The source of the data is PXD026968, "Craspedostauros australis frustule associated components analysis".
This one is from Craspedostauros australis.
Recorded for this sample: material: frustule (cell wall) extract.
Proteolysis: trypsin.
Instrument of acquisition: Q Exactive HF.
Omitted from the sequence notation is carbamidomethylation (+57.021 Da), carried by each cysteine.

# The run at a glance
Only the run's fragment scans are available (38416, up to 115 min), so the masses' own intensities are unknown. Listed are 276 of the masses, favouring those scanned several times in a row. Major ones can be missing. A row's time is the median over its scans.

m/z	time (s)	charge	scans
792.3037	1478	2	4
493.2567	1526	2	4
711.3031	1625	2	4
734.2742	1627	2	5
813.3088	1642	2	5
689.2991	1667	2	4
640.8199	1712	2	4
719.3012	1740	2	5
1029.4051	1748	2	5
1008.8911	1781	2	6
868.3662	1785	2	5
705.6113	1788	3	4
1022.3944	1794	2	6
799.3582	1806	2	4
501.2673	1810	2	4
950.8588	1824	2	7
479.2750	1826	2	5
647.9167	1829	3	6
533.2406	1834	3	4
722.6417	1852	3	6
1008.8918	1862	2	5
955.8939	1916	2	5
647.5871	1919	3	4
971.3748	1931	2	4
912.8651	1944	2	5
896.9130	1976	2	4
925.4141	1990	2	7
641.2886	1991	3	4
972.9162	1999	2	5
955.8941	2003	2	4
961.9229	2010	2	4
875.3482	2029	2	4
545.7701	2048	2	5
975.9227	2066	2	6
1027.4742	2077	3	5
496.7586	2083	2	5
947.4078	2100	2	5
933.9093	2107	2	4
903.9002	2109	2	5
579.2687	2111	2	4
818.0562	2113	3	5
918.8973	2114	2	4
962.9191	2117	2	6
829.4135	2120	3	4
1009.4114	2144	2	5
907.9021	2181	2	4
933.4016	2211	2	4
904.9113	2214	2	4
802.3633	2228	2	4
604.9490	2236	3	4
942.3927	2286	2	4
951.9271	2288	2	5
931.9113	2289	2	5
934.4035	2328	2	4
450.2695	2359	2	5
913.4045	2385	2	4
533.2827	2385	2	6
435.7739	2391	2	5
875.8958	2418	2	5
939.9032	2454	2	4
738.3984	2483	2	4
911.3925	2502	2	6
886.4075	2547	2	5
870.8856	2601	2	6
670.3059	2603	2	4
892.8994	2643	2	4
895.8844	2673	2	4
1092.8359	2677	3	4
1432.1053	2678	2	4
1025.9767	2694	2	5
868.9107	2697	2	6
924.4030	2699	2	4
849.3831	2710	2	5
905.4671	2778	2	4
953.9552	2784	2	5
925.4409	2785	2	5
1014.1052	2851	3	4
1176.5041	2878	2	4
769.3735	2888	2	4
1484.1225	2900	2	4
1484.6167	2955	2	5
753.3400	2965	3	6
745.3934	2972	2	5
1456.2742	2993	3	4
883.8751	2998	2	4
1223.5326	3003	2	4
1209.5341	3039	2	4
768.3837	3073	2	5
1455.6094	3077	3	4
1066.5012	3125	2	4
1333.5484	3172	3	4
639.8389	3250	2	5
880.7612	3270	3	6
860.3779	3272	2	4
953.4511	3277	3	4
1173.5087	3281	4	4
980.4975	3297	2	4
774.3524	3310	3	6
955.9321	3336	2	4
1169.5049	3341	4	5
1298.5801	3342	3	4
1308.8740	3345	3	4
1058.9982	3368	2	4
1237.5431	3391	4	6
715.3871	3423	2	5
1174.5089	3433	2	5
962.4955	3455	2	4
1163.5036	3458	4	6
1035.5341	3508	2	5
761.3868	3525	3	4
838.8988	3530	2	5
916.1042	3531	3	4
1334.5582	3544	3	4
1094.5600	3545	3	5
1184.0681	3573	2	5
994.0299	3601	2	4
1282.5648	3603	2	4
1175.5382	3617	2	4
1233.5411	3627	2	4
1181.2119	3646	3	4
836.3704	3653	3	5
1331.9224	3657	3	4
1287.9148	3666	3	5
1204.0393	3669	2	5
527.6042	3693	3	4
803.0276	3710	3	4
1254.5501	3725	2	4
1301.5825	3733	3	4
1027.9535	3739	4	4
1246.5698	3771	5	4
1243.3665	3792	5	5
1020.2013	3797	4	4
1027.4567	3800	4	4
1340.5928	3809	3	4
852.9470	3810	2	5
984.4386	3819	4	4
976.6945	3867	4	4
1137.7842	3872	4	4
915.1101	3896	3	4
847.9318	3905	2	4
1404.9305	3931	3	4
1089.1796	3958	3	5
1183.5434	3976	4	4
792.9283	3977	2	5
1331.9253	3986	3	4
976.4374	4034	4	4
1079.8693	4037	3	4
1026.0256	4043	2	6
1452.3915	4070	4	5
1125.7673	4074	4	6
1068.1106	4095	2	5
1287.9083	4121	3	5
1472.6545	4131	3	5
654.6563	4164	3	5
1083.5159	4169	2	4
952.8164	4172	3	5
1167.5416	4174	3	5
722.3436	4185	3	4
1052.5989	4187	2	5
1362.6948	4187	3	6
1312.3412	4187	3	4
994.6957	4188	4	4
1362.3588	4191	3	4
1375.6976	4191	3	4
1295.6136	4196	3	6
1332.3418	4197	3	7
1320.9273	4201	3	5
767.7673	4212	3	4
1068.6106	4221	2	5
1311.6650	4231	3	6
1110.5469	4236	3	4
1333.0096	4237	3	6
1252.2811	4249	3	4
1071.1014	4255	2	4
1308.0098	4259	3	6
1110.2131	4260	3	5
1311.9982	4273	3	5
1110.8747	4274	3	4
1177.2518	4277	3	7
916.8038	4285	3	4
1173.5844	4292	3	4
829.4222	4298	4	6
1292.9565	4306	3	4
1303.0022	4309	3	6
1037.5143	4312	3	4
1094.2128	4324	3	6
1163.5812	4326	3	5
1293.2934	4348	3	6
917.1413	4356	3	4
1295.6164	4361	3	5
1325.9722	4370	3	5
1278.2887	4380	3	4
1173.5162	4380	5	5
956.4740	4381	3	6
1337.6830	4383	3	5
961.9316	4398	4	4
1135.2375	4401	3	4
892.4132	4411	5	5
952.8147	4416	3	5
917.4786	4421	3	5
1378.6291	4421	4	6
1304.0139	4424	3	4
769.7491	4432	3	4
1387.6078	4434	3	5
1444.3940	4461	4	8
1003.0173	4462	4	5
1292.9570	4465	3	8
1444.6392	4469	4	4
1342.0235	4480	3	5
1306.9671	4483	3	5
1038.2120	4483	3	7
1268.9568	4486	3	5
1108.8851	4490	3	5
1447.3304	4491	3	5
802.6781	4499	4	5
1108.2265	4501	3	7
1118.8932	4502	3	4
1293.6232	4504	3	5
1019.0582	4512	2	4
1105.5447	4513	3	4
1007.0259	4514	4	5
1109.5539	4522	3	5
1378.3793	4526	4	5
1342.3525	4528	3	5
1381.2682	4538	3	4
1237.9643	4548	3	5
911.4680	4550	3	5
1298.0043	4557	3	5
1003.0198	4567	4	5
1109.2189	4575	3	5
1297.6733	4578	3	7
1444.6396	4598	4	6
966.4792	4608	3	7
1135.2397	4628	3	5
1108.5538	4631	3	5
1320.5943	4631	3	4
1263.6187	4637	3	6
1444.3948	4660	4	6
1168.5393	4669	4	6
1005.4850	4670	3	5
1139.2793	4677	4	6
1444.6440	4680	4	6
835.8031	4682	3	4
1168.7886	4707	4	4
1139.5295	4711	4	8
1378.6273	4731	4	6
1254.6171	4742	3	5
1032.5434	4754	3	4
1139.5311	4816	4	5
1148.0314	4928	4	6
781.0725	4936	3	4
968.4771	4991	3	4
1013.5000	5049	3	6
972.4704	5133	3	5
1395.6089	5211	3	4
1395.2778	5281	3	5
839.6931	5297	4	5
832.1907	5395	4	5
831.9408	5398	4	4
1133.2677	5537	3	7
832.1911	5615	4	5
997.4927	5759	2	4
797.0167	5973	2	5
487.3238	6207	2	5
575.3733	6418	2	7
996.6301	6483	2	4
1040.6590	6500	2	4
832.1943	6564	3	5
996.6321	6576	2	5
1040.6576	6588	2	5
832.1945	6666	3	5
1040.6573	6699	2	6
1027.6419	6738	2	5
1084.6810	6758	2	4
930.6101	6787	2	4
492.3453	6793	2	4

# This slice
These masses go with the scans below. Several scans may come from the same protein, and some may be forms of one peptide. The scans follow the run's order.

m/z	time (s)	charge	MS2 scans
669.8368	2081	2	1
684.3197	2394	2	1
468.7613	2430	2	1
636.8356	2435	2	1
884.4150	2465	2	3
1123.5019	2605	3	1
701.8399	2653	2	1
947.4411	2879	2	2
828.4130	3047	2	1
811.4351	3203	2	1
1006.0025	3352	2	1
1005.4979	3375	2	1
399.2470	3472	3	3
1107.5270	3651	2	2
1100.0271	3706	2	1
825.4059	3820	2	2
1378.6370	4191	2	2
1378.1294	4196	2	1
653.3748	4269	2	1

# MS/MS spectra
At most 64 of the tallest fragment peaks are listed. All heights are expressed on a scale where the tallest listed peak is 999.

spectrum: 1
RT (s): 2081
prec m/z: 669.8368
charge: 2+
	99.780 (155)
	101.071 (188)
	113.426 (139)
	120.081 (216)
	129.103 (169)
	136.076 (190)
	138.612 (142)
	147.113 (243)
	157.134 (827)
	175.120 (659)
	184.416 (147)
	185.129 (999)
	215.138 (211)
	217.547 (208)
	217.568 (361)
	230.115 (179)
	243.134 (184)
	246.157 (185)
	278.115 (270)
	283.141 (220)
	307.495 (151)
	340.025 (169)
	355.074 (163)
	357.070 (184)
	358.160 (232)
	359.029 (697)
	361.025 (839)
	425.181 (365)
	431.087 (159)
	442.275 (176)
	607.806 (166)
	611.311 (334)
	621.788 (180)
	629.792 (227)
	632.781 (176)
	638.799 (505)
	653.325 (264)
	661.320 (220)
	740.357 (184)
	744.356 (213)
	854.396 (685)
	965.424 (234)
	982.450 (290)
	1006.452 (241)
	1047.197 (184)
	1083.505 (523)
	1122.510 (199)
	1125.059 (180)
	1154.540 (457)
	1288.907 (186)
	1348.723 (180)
Identified fragments: {"175.120": "y1 +R", "611.311": "y5", "740.357": "y6 +E", "854.396": "y7 +N", "982.450": "y8 +Q", "1083.505": "y9 +T", "1154.540": "y10 +A", "185.129": "b2 +AL", "965.424": "y8-NH3", "157.134": "a2", "661.320": "precursor-NH3++", "101.071": "immonium Q", "136.076": "immonium Y"}
Best hit: ALATQNESYSVR
P(correct): 99%

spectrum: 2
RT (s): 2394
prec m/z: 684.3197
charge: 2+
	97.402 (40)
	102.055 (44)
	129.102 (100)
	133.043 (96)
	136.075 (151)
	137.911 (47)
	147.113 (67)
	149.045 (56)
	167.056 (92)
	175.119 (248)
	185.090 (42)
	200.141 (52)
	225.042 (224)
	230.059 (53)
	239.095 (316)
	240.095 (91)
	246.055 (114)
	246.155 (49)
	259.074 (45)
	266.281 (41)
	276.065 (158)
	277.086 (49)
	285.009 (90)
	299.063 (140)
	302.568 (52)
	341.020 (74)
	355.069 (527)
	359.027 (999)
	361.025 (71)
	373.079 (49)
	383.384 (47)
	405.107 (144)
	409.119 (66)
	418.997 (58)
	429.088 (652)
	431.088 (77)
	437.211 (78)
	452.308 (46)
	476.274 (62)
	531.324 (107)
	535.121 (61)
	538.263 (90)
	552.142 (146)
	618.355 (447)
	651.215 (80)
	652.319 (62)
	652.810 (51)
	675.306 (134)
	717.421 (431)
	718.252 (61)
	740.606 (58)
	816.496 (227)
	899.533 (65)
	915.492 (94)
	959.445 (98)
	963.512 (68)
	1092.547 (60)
Identified fragments: {"175.119": "y1 +R", "531.324": "y5", "618.355": "y6 +S", "717.421": "y7 +V", "816.496": "y8 +V", "963.512": "y9 +M(+15.99)", "276.065": "b2 +CD", "405.107": "b3 +E", "552.142": "b4 +M(+15.99)", "651.215": "b5 +V", "899.533": "y9-CH4SO", "133.043": "a1", "652.319": "precursor-CH4SO++", "675.306": "precursor-H2O++", "102.055": "immonium E"}
Best hit: CDEM(+15.99)VVSGSLVR
P(correct): 99%

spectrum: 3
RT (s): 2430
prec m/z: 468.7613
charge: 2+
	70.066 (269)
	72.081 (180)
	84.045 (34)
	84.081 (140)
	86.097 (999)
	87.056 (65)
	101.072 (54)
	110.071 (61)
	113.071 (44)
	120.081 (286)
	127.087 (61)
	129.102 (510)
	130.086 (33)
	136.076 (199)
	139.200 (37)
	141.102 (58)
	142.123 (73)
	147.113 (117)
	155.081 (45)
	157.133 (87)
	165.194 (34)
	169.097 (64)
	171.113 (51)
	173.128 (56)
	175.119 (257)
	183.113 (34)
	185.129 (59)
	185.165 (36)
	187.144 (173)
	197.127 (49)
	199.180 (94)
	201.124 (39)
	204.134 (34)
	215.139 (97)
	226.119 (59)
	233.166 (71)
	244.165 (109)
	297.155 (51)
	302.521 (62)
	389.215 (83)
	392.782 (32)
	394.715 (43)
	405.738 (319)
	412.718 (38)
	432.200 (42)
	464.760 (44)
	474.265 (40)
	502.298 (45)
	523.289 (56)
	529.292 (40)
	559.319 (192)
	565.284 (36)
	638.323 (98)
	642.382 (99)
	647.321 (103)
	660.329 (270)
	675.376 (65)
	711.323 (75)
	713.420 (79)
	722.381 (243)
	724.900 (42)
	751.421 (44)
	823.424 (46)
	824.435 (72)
Identified fragments: {"175.119": "y1 +R", "389.215": "y3 +VD", "502.298": "y4 +I", "559.319": "y5 +G", "722.381": "y6 +Y", "823.424": "y7 +T", "215.139": "b2 +LT", "197.127": "b2-H2O", "187.144": "a2", "72.081": "immonium V", "86.097": "immonium L/I", "136.076": "immonium Y"}
Best hit: LTYGIVDR
P(correct): 95%

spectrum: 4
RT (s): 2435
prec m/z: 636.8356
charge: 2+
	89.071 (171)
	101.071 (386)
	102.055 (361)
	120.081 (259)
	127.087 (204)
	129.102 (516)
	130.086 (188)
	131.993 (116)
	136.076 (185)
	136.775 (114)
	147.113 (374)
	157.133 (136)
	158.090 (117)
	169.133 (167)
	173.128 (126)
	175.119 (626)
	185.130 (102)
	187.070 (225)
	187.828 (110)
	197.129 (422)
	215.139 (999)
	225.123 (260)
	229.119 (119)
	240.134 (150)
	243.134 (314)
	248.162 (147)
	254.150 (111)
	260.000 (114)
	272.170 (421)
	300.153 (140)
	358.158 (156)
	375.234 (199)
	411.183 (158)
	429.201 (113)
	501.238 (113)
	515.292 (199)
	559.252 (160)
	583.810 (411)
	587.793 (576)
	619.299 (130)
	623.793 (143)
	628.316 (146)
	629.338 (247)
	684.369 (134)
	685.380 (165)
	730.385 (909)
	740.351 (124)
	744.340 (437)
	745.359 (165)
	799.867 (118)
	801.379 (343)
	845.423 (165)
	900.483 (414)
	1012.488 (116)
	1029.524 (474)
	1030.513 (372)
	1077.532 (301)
Identified fragments: {"175.119": "y1 +R", "272.170": "y2 +P", "515.292": "y5 +GSV", "629.338": "y6 +N", "730.385": "y7 +T", "900.483": "y9 +GL", "1029.524": "y10 +E", "243.134": "b2 +EI", "429.201": "b4 +EG", "158.090": "y1-NH3", "225.123": "b2-H2O", "411.183": "b4-H2O", "740.351": "b7-NH3", "102.055": "a1", "215.139": "a2", "300.153": "internal IEG"}
Best hit: EIEGLTNGSVPR as its M+1 isotope
P(correct): 99%

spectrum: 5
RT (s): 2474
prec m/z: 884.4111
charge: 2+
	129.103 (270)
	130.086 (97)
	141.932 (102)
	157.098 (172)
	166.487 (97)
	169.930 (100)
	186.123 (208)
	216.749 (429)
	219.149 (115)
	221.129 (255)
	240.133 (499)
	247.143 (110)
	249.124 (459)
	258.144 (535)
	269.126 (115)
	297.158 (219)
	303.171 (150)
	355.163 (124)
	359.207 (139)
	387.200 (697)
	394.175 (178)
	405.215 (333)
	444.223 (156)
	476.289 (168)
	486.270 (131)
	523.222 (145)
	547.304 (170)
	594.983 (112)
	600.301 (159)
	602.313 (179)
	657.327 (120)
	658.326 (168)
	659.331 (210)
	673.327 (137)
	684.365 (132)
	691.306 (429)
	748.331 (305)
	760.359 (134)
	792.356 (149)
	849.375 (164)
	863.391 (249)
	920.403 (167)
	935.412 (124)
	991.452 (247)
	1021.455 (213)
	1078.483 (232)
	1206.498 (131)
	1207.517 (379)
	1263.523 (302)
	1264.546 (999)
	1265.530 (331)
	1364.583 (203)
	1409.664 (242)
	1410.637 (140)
Identified fragments: none
Best hit: unassigned

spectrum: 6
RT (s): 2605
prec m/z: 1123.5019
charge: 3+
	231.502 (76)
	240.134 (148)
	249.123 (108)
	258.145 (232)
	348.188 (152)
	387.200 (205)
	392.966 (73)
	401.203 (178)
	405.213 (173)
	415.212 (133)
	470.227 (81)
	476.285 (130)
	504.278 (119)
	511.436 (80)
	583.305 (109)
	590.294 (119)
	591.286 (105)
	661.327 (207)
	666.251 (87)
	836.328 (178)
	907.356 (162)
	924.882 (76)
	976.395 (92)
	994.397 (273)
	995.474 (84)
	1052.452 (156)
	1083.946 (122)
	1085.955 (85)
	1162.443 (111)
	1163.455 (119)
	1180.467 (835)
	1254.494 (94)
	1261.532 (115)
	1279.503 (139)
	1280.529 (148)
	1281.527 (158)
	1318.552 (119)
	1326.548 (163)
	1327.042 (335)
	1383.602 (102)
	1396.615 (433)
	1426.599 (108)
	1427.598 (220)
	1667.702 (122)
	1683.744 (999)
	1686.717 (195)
Identified fragments: none
Best hit: not identified

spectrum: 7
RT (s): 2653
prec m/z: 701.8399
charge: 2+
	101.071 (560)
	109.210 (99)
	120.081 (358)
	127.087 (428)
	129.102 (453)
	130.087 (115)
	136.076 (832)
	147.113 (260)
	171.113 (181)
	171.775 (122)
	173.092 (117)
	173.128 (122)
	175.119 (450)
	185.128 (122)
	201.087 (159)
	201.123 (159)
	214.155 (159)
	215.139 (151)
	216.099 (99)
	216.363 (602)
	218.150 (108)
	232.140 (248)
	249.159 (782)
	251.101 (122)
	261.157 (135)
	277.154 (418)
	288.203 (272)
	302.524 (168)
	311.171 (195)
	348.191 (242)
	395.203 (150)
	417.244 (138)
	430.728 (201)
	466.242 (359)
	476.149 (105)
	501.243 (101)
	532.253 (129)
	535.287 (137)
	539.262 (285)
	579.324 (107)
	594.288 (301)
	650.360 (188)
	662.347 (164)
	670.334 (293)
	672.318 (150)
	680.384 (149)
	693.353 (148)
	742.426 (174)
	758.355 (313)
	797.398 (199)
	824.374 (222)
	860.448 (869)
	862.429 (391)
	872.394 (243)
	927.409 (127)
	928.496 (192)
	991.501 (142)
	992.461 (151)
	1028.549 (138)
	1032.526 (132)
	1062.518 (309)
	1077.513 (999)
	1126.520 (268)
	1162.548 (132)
Identified fragments: {"175.119": "y1 +R", "232.140": "y2 +G", "395.203": "y3 +Y", "466.242": "y4 +A", "579.324": "y5 +L", "650.360": "y6 +A", "797.398": "y7 +M(+15.99)", "1126.520": "y10 +AEE", "277.154": "b2 +LY", "348.191": "b3 +A", "1062.518": "y10-CH4SO", "249.159": "a2", "136.076": "immonium Y"}
Best hit: LYAEEM(+15.99)ALAYGR
P(correct): 99%

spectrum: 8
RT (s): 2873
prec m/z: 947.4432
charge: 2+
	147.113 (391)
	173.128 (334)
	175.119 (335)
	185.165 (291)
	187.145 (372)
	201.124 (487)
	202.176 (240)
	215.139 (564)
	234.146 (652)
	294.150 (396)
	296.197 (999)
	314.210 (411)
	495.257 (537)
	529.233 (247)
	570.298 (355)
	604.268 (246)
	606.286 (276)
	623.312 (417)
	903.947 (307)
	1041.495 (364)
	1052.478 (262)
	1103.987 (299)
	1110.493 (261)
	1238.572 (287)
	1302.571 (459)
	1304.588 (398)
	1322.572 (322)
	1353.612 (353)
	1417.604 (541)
Identified fragments: {"147.113": "y1 +K", "234.146": "y2 +S", "495.257": "y4 +NF", "623.312": "y5 +Q", "1041.495": "y9", "1302.571": "y12 +GGM(+15.99)", "1417.604": "y13 +D", "201.124": "b2 +IS", "314.210": "b3 +L", "606.286": "y5-NH3", "1353.612": "y13-CH4SO", "296.197": "b3-H2O", "173.128": "a2"}
Best hit: ISLYDGGM(+15.99)GTM(+15.99)IQNFSK
P(correct): 99%

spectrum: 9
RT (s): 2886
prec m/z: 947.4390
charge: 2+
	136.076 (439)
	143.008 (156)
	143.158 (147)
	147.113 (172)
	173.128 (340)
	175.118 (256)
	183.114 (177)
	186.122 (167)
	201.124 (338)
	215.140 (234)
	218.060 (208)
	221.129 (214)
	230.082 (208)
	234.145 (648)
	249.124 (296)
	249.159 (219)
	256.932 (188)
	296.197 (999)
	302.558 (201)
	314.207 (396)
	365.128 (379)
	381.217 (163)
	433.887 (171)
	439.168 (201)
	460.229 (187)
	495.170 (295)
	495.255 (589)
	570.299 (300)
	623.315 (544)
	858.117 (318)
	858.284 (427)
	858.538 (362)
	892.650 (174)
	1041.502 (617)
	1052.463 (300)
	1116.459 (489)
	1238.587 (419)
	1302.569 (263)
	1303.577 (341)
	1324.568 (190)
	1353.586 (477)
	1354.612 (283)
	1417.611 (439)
The same precursor as scan 8 and at about the same time. Recurring here: that scan's b3, y1, y2, y4, y5, y9, y12 and y13.
Identified fragments: {"147.113": "y1 +K", "234.145": "y2 +S", "381.217": "y3 +F", "495.255": "y4 +N", "623.315": "y5 +Q", "1041.502": "y9", "1302.569": "y12 +GGM(+15.99)", "1417.611": "y13 +D", "201.124": "b2 +IS", "314.207": "b3 +L", "1238.587": "y12-CH4SO", "183.114": "b2-H2O", "296.197": "b3-H2O", "173.128": "a2", "136.076": "immonium Y", "1303.577": "y12 iso1"}
Best hit: ISLYDGGM(+15.99)GTM(+15.99)IQNFSK
P(correct): 99%

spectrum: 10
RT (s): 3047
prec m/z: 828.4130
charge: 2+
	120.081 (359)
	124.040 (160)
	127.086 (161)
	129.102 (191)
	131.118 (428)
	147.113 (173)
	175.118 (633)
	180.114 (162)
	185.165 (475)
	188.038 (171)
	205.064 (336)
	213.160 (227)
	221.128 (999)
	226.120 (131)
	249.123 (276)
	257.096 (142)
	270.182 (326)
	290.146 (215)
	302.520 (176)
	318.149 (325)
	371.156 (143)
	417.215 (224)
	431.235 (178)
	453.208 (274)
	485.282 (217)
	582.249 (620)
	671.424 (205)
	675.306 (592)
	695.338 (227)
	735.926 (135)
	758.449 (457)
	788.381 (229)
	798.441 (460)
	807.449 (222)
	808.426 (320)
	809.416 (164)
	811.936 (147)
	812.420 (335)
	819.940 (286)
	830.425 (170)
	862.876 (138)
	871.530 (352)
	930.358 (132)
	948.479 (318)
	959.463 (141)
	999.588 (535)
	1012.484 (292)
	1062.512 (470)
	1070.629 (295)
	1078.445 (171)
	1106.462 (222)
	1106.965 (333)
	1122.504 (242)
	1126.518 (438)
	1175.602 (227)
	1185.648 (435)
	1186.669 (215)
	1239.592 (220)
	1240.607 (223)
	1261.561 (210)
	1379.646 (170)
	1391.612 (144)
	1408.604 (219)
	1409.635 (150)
Identified fragments: {"175.118": "y1 +R", "290.146": "y2 +D", "453.208": "y3 +Y", "582.249": "y4 +E", "695.338": "y5 +I", "808.426": "y6 +L", "1012.484": "y8 +GM(+15.99)", "1126.518": "y9 +N", "1239.592": "y10 +L", "213.160": "b2 +VL", "270.182": "b3 +G", "417.215": "b4 +M(+15.99)", "948.479": "y8-CH4SO", "1175.602": "y10-CH4SO", "185.165": "a2", "318.149": "internal LGM(+15.99)", "431.235": "internal LGM(+15.99)L"}
Best hit: VLGM(+15.99)LNGM(+15.99)LIEYDR
P(correct): 99%

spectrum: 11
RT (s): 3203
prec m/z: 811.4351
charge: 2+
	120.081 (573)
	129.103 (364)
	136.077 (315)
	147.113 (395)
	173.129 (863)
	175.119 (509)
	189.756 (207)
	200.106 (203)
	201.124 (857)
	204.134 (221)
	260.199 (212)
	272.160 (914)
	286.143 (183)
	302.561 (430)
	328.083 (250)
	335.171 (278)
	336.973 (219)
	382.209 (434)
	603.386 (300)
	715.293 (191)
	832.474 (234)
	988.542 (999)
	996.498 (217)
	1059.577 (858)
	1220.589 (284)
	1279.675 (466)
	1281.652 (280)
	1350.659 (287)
Identified fragments: {"147.113": "y1 +K", "260.199": "y2 +L", "603.386": "y5 +PVF", "988.542": "y9", "1059.577": "y10 +A", "1279.675": "y12 +GY", "201.124": "b2 +SL", "272.160": "b3 +A", "129.103": "y1-H2O", "382.209": "b5-H2O", "173.129": "a2", "120.081": "immonium F", "136.077": "immonium Y"}
Best hit: SLAAGYAGVDNPVFLK
P(correct): 99%

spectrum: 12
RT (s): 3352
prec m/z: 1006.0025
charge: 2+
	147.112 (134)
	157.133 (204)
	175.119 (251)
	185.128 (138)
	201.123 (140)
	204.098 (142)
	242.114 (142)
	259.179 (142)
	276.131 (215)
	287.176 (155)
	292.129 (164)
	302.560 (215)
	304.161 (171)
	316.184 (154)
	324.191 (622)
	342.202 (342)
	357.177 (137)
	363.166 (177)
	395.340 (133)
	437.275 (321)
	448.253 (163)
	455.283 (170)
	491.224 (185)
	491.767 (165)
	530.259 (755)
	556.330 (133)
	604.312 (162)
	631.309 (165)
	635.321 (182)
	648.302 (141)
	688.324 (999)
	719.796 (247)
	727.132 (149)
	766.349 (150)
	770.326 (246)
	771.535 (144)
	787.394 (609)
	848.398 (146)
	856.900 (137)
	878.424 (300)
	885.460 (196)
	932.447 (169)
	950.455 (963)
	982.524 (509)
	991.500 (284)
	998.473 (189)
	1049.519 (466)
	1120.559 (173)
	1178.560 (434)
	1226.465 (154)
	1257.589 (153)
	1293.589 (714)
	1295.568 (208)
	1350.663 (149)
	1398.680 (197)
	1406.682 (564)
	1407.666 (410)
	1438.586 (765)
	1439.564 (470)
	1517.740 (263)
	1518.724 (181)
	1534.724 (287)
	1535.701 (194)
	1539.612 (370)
Identified fragments: {"175.119": "y1 +R", "304.161": "y2 +E", "530.259": "y4 +PE", "631.309": "y5 +T", "688.324": "y6 +G", "787.394": "y7 +V", "950.455": "y8 +Y", "1049.519": "y9 +V", "1178.560": "y10 +E", "1293.589": "y11 +D", "1406.682": "y12 +L", "1534.724": "y13 +Q", "185.128": "b2 +AI", "604.312": "b6", "932.447": "y8-H2O", "1517.740": "y13-NH3", "157.133": "a2", "201.123": "internal IS", "276.131": "internal FQ", "292.129": "internal SGF", "357.177": "internal QLD"}
Best hit: AISGFQLDEVYVGTPEER as its M+1 isotope
P(correct): 99%

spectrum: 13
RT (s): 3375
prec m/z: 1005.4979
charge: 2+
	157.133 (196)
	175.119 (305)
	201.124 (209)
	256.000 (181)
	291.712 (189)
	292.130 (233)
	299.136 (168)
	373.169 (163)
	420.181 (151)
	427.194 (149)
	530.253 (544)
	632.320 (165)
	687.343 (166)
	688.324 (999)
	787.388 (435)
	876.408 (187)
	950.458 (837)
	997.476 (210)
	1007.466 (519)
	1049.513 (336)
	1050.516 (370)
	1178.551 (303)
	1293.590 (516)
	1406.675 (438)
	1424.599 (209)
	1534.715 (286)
Identified fragments: {"175.119": "y1 +R", "530.253": "y4 +PEE", "688.324": "y6 +GT", "787.388": "y7 +V", "950.458": "y8 +Y", "1049.513": "y9 +V", "1178.551": "y10 +E", "1293.590": "y11 +D", "1406.675": "y12 +L", "1534.715": "y13 +Q", "157.133": "a2", "201.124": "internal IS", "292.130": "internal SGF", "1050.516": "y9 iso1"}
Best hit: AISGFQLDEVYVGTPEER
P(correct): 99%

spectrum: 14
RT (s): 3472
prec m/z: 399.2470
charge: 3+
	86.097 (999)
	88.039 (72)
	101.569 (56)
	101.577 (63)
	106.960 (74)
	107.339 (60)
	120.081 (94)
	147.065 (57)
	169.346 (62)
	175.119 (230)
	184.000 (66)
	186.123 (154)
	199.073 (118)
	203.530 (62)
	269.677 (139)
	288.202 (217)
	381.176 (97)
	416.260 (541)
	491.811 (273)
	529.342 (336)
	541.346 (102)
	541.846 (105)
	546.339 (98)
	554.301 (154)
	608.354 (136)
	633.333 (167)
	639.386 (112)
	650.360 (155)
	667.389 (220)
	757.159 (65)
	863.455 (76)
Identified fragments: {"175.119": "y1 +R", "288.202": "y2 +I", "416.260": "y3 +Q", "529.342": "y4 +L", "491.811": "y8++", "541.346": "y9++ +V", "554.301": "b5", "667.389": "b6 +L", "650.360": "b6-NH3", "186.123": "a2", "86.097": "immonium L/I", "541.846": "y9++ iso1"}
Best hit: NVRPSLLQIR
P(correct): 99%

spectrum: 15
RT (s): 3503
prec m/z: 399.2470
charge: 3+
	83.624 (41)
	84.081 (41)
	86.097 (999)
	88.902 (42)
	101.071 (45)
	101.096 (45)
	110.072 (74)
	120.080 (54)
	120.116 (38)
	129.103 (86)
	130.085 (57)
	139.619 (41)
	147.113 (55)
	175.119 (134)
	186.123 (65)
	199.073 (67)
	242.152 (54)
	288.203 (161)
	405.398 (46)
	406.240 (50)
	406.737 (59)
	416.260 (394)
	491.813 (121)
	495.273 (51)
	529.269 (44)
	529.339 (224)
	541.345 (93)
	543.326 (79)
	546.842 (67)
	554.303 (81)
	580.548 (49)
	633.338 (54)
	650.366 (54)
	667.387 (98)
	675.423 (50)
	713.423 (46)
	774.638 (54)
The same precursor as scan 14. Shared peaks include that scan's b5, b6, y1, y2, y3, y4, y8++ and y9++.
Identified fragments: {"175.119": "y1 +R", "288.203": "y2 +I", "416.260": "y3 +Q", "529.339": "y4 +L", "491.813": "y8++", "541.345": "y9++ +V", "554.303": "b5", "667.387": "b6 +L", "650.366": "b6-NH3", "186.123": "a2", "86.097": "immonium L/I", "101.071": "immonium Q"}
Best hit: NVRPSLLQIR
P(correct): 99%

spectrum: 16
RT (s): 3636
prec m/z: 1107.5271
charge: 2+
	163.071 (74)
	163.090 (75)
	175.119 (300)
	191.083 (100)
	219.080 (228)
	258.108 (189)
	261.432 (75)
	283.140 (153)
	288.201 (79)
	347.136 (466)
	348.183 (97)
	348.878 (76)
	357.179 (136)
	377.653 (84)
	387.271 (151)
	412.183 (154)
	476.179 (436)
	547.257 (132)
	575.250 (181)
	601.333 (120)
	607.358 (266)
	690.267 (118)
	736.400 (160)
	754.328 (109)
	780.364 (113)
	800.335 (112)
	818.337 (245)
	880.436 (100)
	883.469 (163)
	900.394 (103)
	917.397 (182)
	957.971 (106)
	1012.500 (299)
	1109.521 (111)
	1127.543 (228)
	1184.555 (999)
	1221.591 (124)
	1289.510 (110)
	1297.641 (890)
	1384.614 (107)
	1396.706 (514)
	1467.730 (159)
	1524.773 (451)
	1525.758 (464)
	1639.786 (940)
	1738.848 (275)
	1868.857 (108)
Identified fragments: {"175.119": "y1 +R", "288.201": "y2 +L", "387.271": "y3 +V", "607.358": "y5 +GY", "736.400": "y6 +E", "883.469": "y7 +F", "1012.500": "y8 +E", "1127.543": "y9 +D", "1184.555": "y10 +G", "1297.641": "y11 +L", "1396.706": "y12 +V", "1467.730": "y13 +A", "1524.773": "y14 +G", "1639.786": "y15 +D", "1738.848": "y16 +V", "219.080": "b2 +M(+15.99)A", "347.136": "b3 +Q", "476.179": "b4 +E", "575.250": "b5 +V", "690.267": "b6 +D", "818.337": "b8 +GA", "917.397": "b9 +V", "1109.521": "y9-H2O", "283.140": "b3-CH4SO", "412.183": "b4-CH4SO", "800.335": "b8-H2O", "900.394": "b9-NH3", "191.083": "a2", "547.257": "a5", "258.108": "internal QE", "357.179": "internal QEV"}
Best hit: M(+15.99)AQEVDGAVLGDEFEGYVLR
P(correct): 99%

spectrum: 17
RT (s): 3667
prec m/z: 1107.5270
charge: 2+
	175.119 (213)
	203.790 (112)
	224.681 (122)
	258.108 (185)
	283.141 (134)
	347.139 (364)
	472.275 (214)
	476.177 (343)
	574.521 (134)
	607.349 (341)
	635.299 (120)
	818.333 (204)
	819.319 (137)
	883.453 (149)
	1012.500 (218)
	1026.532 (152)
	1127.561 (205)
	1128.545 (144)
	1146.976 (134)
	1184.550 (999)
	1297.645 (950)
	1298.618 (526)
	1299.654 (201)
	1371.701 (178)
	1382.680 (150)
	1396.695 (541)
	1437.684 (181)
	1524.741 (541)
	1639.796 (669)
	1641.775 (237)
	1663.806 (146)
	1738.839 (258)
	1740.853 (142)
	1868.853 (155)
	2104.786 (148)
The same precursor as scan 16. The peaks in common include scan 16's y7, y8, y10, y11, y12, y14, y15 and y16.
Identified fragments: {"175.119": "y1 +R", "607.349": "y5", "883.453": "y7 +FE", "1012.500": "y8 +E", "1184.550": "y10 +GD", "1297.645": "y11 +L", "1396.695": "y12 +V", "1524.741": "y14 +GA", "1639.796": "y15 +D", "1738.839": "y16 +V", "347.139": "b3 +M(+15.99)AQ", "476.177": "b4 +E", "818.333": "b8", "258.108": "internal QE"}
Best hit: M(+15.99)AQEVDGAVLGDEFEGYVLR
P(correct): 99%

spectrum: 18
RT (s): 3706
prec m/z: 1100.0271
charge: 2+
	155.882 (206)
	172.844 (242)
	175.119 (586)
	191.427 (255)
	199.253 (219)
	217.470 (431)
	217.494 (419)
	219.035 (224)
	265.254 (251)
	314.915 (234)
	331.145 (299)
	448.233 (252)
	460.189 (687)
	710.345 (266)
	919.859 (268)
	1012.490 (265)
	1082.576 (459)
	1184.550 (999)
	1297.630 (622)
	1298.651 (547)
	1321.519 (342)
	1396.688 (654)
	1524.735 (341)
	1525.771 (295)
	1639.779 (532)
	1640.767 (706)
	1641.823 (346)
Identified fragments: {"175.119": "y1 +R", "1012.490": "y8", "1184.550": "y10 +GD", "1297.630": "y11 +L", "1396.688": "y12 +V", "1524.735": "y14 +GA", "1639.779": "y15 +D", "331.145": "b3 +MAQ", "460.189": "b4 +E"}
Best hit: MAQEVDGAVLGDEFEGYVLR as its M+1 isotope
P(correct): 90%

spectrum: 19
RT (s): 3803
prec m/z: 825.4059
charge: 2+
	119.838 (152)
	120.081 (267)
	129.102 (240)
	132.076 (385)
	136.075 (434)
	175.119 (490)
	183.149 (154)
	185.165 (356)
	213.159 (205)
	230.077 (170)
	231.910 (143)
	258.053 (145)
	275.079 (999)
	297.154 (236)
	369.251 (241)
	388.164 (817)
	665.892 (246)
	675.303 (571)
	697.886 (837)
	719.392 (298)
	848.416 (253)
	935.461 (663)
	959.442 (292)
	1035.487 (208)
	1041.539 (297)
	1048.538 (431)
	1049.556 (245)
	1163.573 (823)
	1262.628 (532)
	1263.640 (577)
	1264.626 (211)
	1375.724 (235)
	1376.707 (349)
Identified fragments: {"175.119": "y1 +R", "848.416": "y6", "935.461": "y7 +S", "1048.538": "y8 +I", "1163.573": "y9 +D", "1262.628": "y10 +V", "1375.724": "y11 +L", "275.079": "b2 +NC", "388.164": "b3 +L", "258.053": "b2-NH3", "185.165": "internal LV-CO", "213.159": "internal LV", "120.081": "immonium F", "136.075": "immonium Y", "1263.640": "y10 iso1"}
Best hit: NCLVDISYSYFLR
P(correct): 99%

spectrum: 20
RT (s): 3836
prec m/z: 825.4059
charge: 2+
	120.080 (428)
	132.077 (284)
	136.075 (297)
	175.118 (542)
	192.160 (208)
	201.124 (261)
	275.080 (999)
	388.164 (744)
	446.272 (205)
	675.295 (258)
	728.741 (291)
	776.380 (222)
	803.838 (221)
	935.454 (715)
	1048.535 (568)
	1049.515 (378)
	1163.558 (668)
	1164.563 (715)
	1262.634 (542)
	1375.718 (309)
Same precursor as scan 19. Recurring here: scan 19's b2, b3, y1, y7, y8, y9, y10 and y11.
Identified fragments: {"175.118": "y1 +R", "935.454": "y7", "1048.535": "y8 +I", "1163.558": "y9 +D", "1262.634": "y10 +V", "1375.718": "y11 +L", "275.080": "b2 +NC", "388.164": "b3 +L", "201.124": "internal IS", "120.080": "immonium F", "136.075": "immonium Y", "1164.563": "y9 iso1"}
Best hit: NCLVDISYSYFLR
P(correct): 99%

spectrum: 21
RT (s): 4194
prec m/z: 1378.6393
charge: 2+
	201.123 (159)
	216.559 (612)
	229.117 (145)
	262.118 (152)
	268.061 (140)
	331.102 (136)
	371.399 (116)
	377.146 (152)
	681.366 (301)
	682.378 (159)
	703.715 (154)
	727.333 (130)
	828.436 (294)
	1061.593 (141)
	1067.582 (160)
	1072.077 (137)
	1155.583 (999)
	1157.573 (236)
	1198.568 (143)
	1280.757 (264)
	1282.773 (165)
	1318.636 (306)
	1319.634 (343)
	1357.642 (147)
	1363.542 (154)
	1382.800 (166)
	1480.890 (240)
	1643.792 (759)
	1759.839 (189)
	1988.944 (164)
Identified fragments: {"681.366": "y5", "828.436": "y6 +F", "1155.583": "y9 +PTE", "1318.636": "y10 +Y", "1643.792": "y13 +PDL", "229.117": "b2 +DI", "201.123": "a2", "262.118": "internal NF", "377.146": "internal NFD", "1319.634": "y10 iso1"}
Best hit: DINFDYTQDPDLYPTEFPYFVR as its M+1 isotope
P(correct): 85%

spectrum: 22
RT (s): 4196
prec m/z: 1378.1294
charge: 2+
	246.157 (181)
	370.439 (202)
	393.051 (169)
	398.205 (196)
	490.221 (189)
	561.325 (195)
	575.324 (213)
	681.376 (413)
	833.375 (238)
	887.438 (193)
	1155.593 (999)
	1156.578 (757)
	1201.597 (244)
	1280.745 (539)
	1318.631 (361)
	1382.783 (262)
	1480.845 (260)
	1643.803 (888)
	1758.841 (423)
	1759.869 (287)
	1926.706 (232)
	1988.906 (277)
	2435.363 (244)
Identified fragments: {"681.376": "y5", "1155.593": "y9", "1318.631": "y10 +Y", "1643.803": "y13 +PDL", "1758.841": "y14 +D", "490.221": "b4"}
Best hit: DINFDYTQDPDLYPTEFPYFVR
P(correct): 90%

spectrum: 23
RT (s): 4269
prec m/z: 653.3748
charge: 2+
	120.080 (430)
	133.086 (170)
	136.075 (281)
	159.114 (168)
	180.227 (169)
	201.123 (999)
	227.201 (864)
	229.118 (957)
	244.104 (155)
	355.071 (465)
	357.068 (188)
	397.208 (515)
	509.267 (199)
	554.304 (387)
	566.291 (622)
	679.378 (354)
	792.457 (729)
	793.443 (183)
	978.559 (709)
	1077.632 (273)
Identified fragments: {"509.267": "y5", "566.291": "y6 +G", "679.378": "y7 +L", "792.457": "y8 +I", "978.559": "y10 +SV", "1077.632": "y11 +V", "229.118": "b2 +DI", "397.208": "b4-H2O", "201.123": "a2", "120.080": "immonium F"}
Best hit: DIVSVILGGFGTK
P(correct): 99%

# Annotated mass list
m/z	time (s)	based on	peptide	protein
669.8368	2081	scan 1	ALATQNESYSVR	Uncharacterized protein (A0A7R9WX00)
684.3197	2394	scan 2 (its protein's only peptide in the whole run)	CDEM(+15.99)VVSGSLVR	50S ribosomal protein L13 (A0A7R9WYC0) (rests on one peptide)
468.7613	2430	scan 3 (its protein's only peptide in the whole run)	LTYGIVDR	Acyl-CoA dehydrogenase/oxidase C-terminal domain-containing protein (A0A7R9WNJ5) (rests on one peptide)
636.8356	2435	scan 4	EIEGLTNGSVPR as its M+1 isotope	40S ribosomal protein S6 (A0A7R9WU77)
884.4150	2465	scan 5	unknown	-
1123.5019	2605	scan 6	unknown	-
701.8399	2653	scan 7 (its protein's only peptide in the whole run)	LYAEEM(+15.99)ALAYGR	NAD-dependent epimerase/dehydratase domain-containing protein (A0A7R9WN58) (rests on one peptide)
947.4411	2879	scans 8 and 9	ISLYDGGM(+15.99)GTM(+15.99)IQNFSK	Uncharacterized protein (A0A7R9WX40)
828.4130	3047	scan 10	VLGM(+15.99)LNGM(+15.99)LIEYDR	Uncharacterized protein (A0A7R9X027)
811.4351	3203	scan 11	SLAAGYAGVDNPVFLK	proton-translocating NAD(P)(+) transhydrogenase (A0A7R9WVY9)
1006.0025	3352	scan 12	AISGFQLDEVYVGTPEER as its M+1 isotope	Uncharacterized protein (A0A7R9WX00)
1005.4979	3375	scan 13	AISGFQLDEVYVGTPEER	Uncharacterized protein (A0A7R9WX00)
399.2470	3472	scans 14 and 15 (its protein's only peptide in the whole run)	NVRPSLLQIR	PCI domain-containing protein (A0A7R9WVC2) (rests on one peptide)
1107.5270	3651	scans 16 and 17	M(+15.99)AQEVDGAVLGDEFEGYVLR	40S ribosomal protein S6 (A0A7R9WU77)
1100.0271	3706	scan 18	MAQEVDGAVLGDEFEGYVLR as its M+1 isotope	40S ribosomal protein S6 (A0A7R9WU77)
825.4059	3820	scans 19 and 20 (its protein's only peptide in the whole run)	NCLVDISYSYFLR	DUF7467 domain-containing protein (A0A7R9X0I8) (rests on one peptide)
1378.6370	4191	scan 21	DINFDYTQDPDLYPTEFPYFVR as its M+1 isotope	Uncharacterized protein (A0A7R9WX40)
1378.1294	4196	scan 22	DINFDYTQDPDLYPTEFPYFVR	Uncharacterized protein (A0A7R9WX40)
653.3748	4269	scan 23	DIVSVILGGFGTK	proton-translocating NAD(P)(+) transhydrogenase (A0A7R9WVY9)

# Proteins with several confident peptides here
- Scans 1, 12 and 13: 2 peptides of Uncharacterized protein (CAUS1442_LOCUS8753, A0A7R9WX00). These scans cover residues 97-114 and 154-165 of its 225 residues.
- Scans 4, 16, 17 and 18: 2 peptides of 40S ribosomal protein S6 (CAUS1442_LOCUS7601, A0A7R9WU77). These scans cover residues 78-97 and 166-177 of its 290 residues.
- Scans 8, 9, 21 and 22: 2 peptides of Uncharacterized protein (CAUS1442_LOCUS8864, A0A7R9WX40). These scans cover residues 62-83 and 100-116 of its 140 residues.
- Scans 11 and 23: 2 peptides of proton-translocating NAD(P)(+) transhydrogenase (CAUS1442_LOCUS7673, A0A7R9WVY9). These scans cover residues 135-147 and 296-311 of its 338 residues.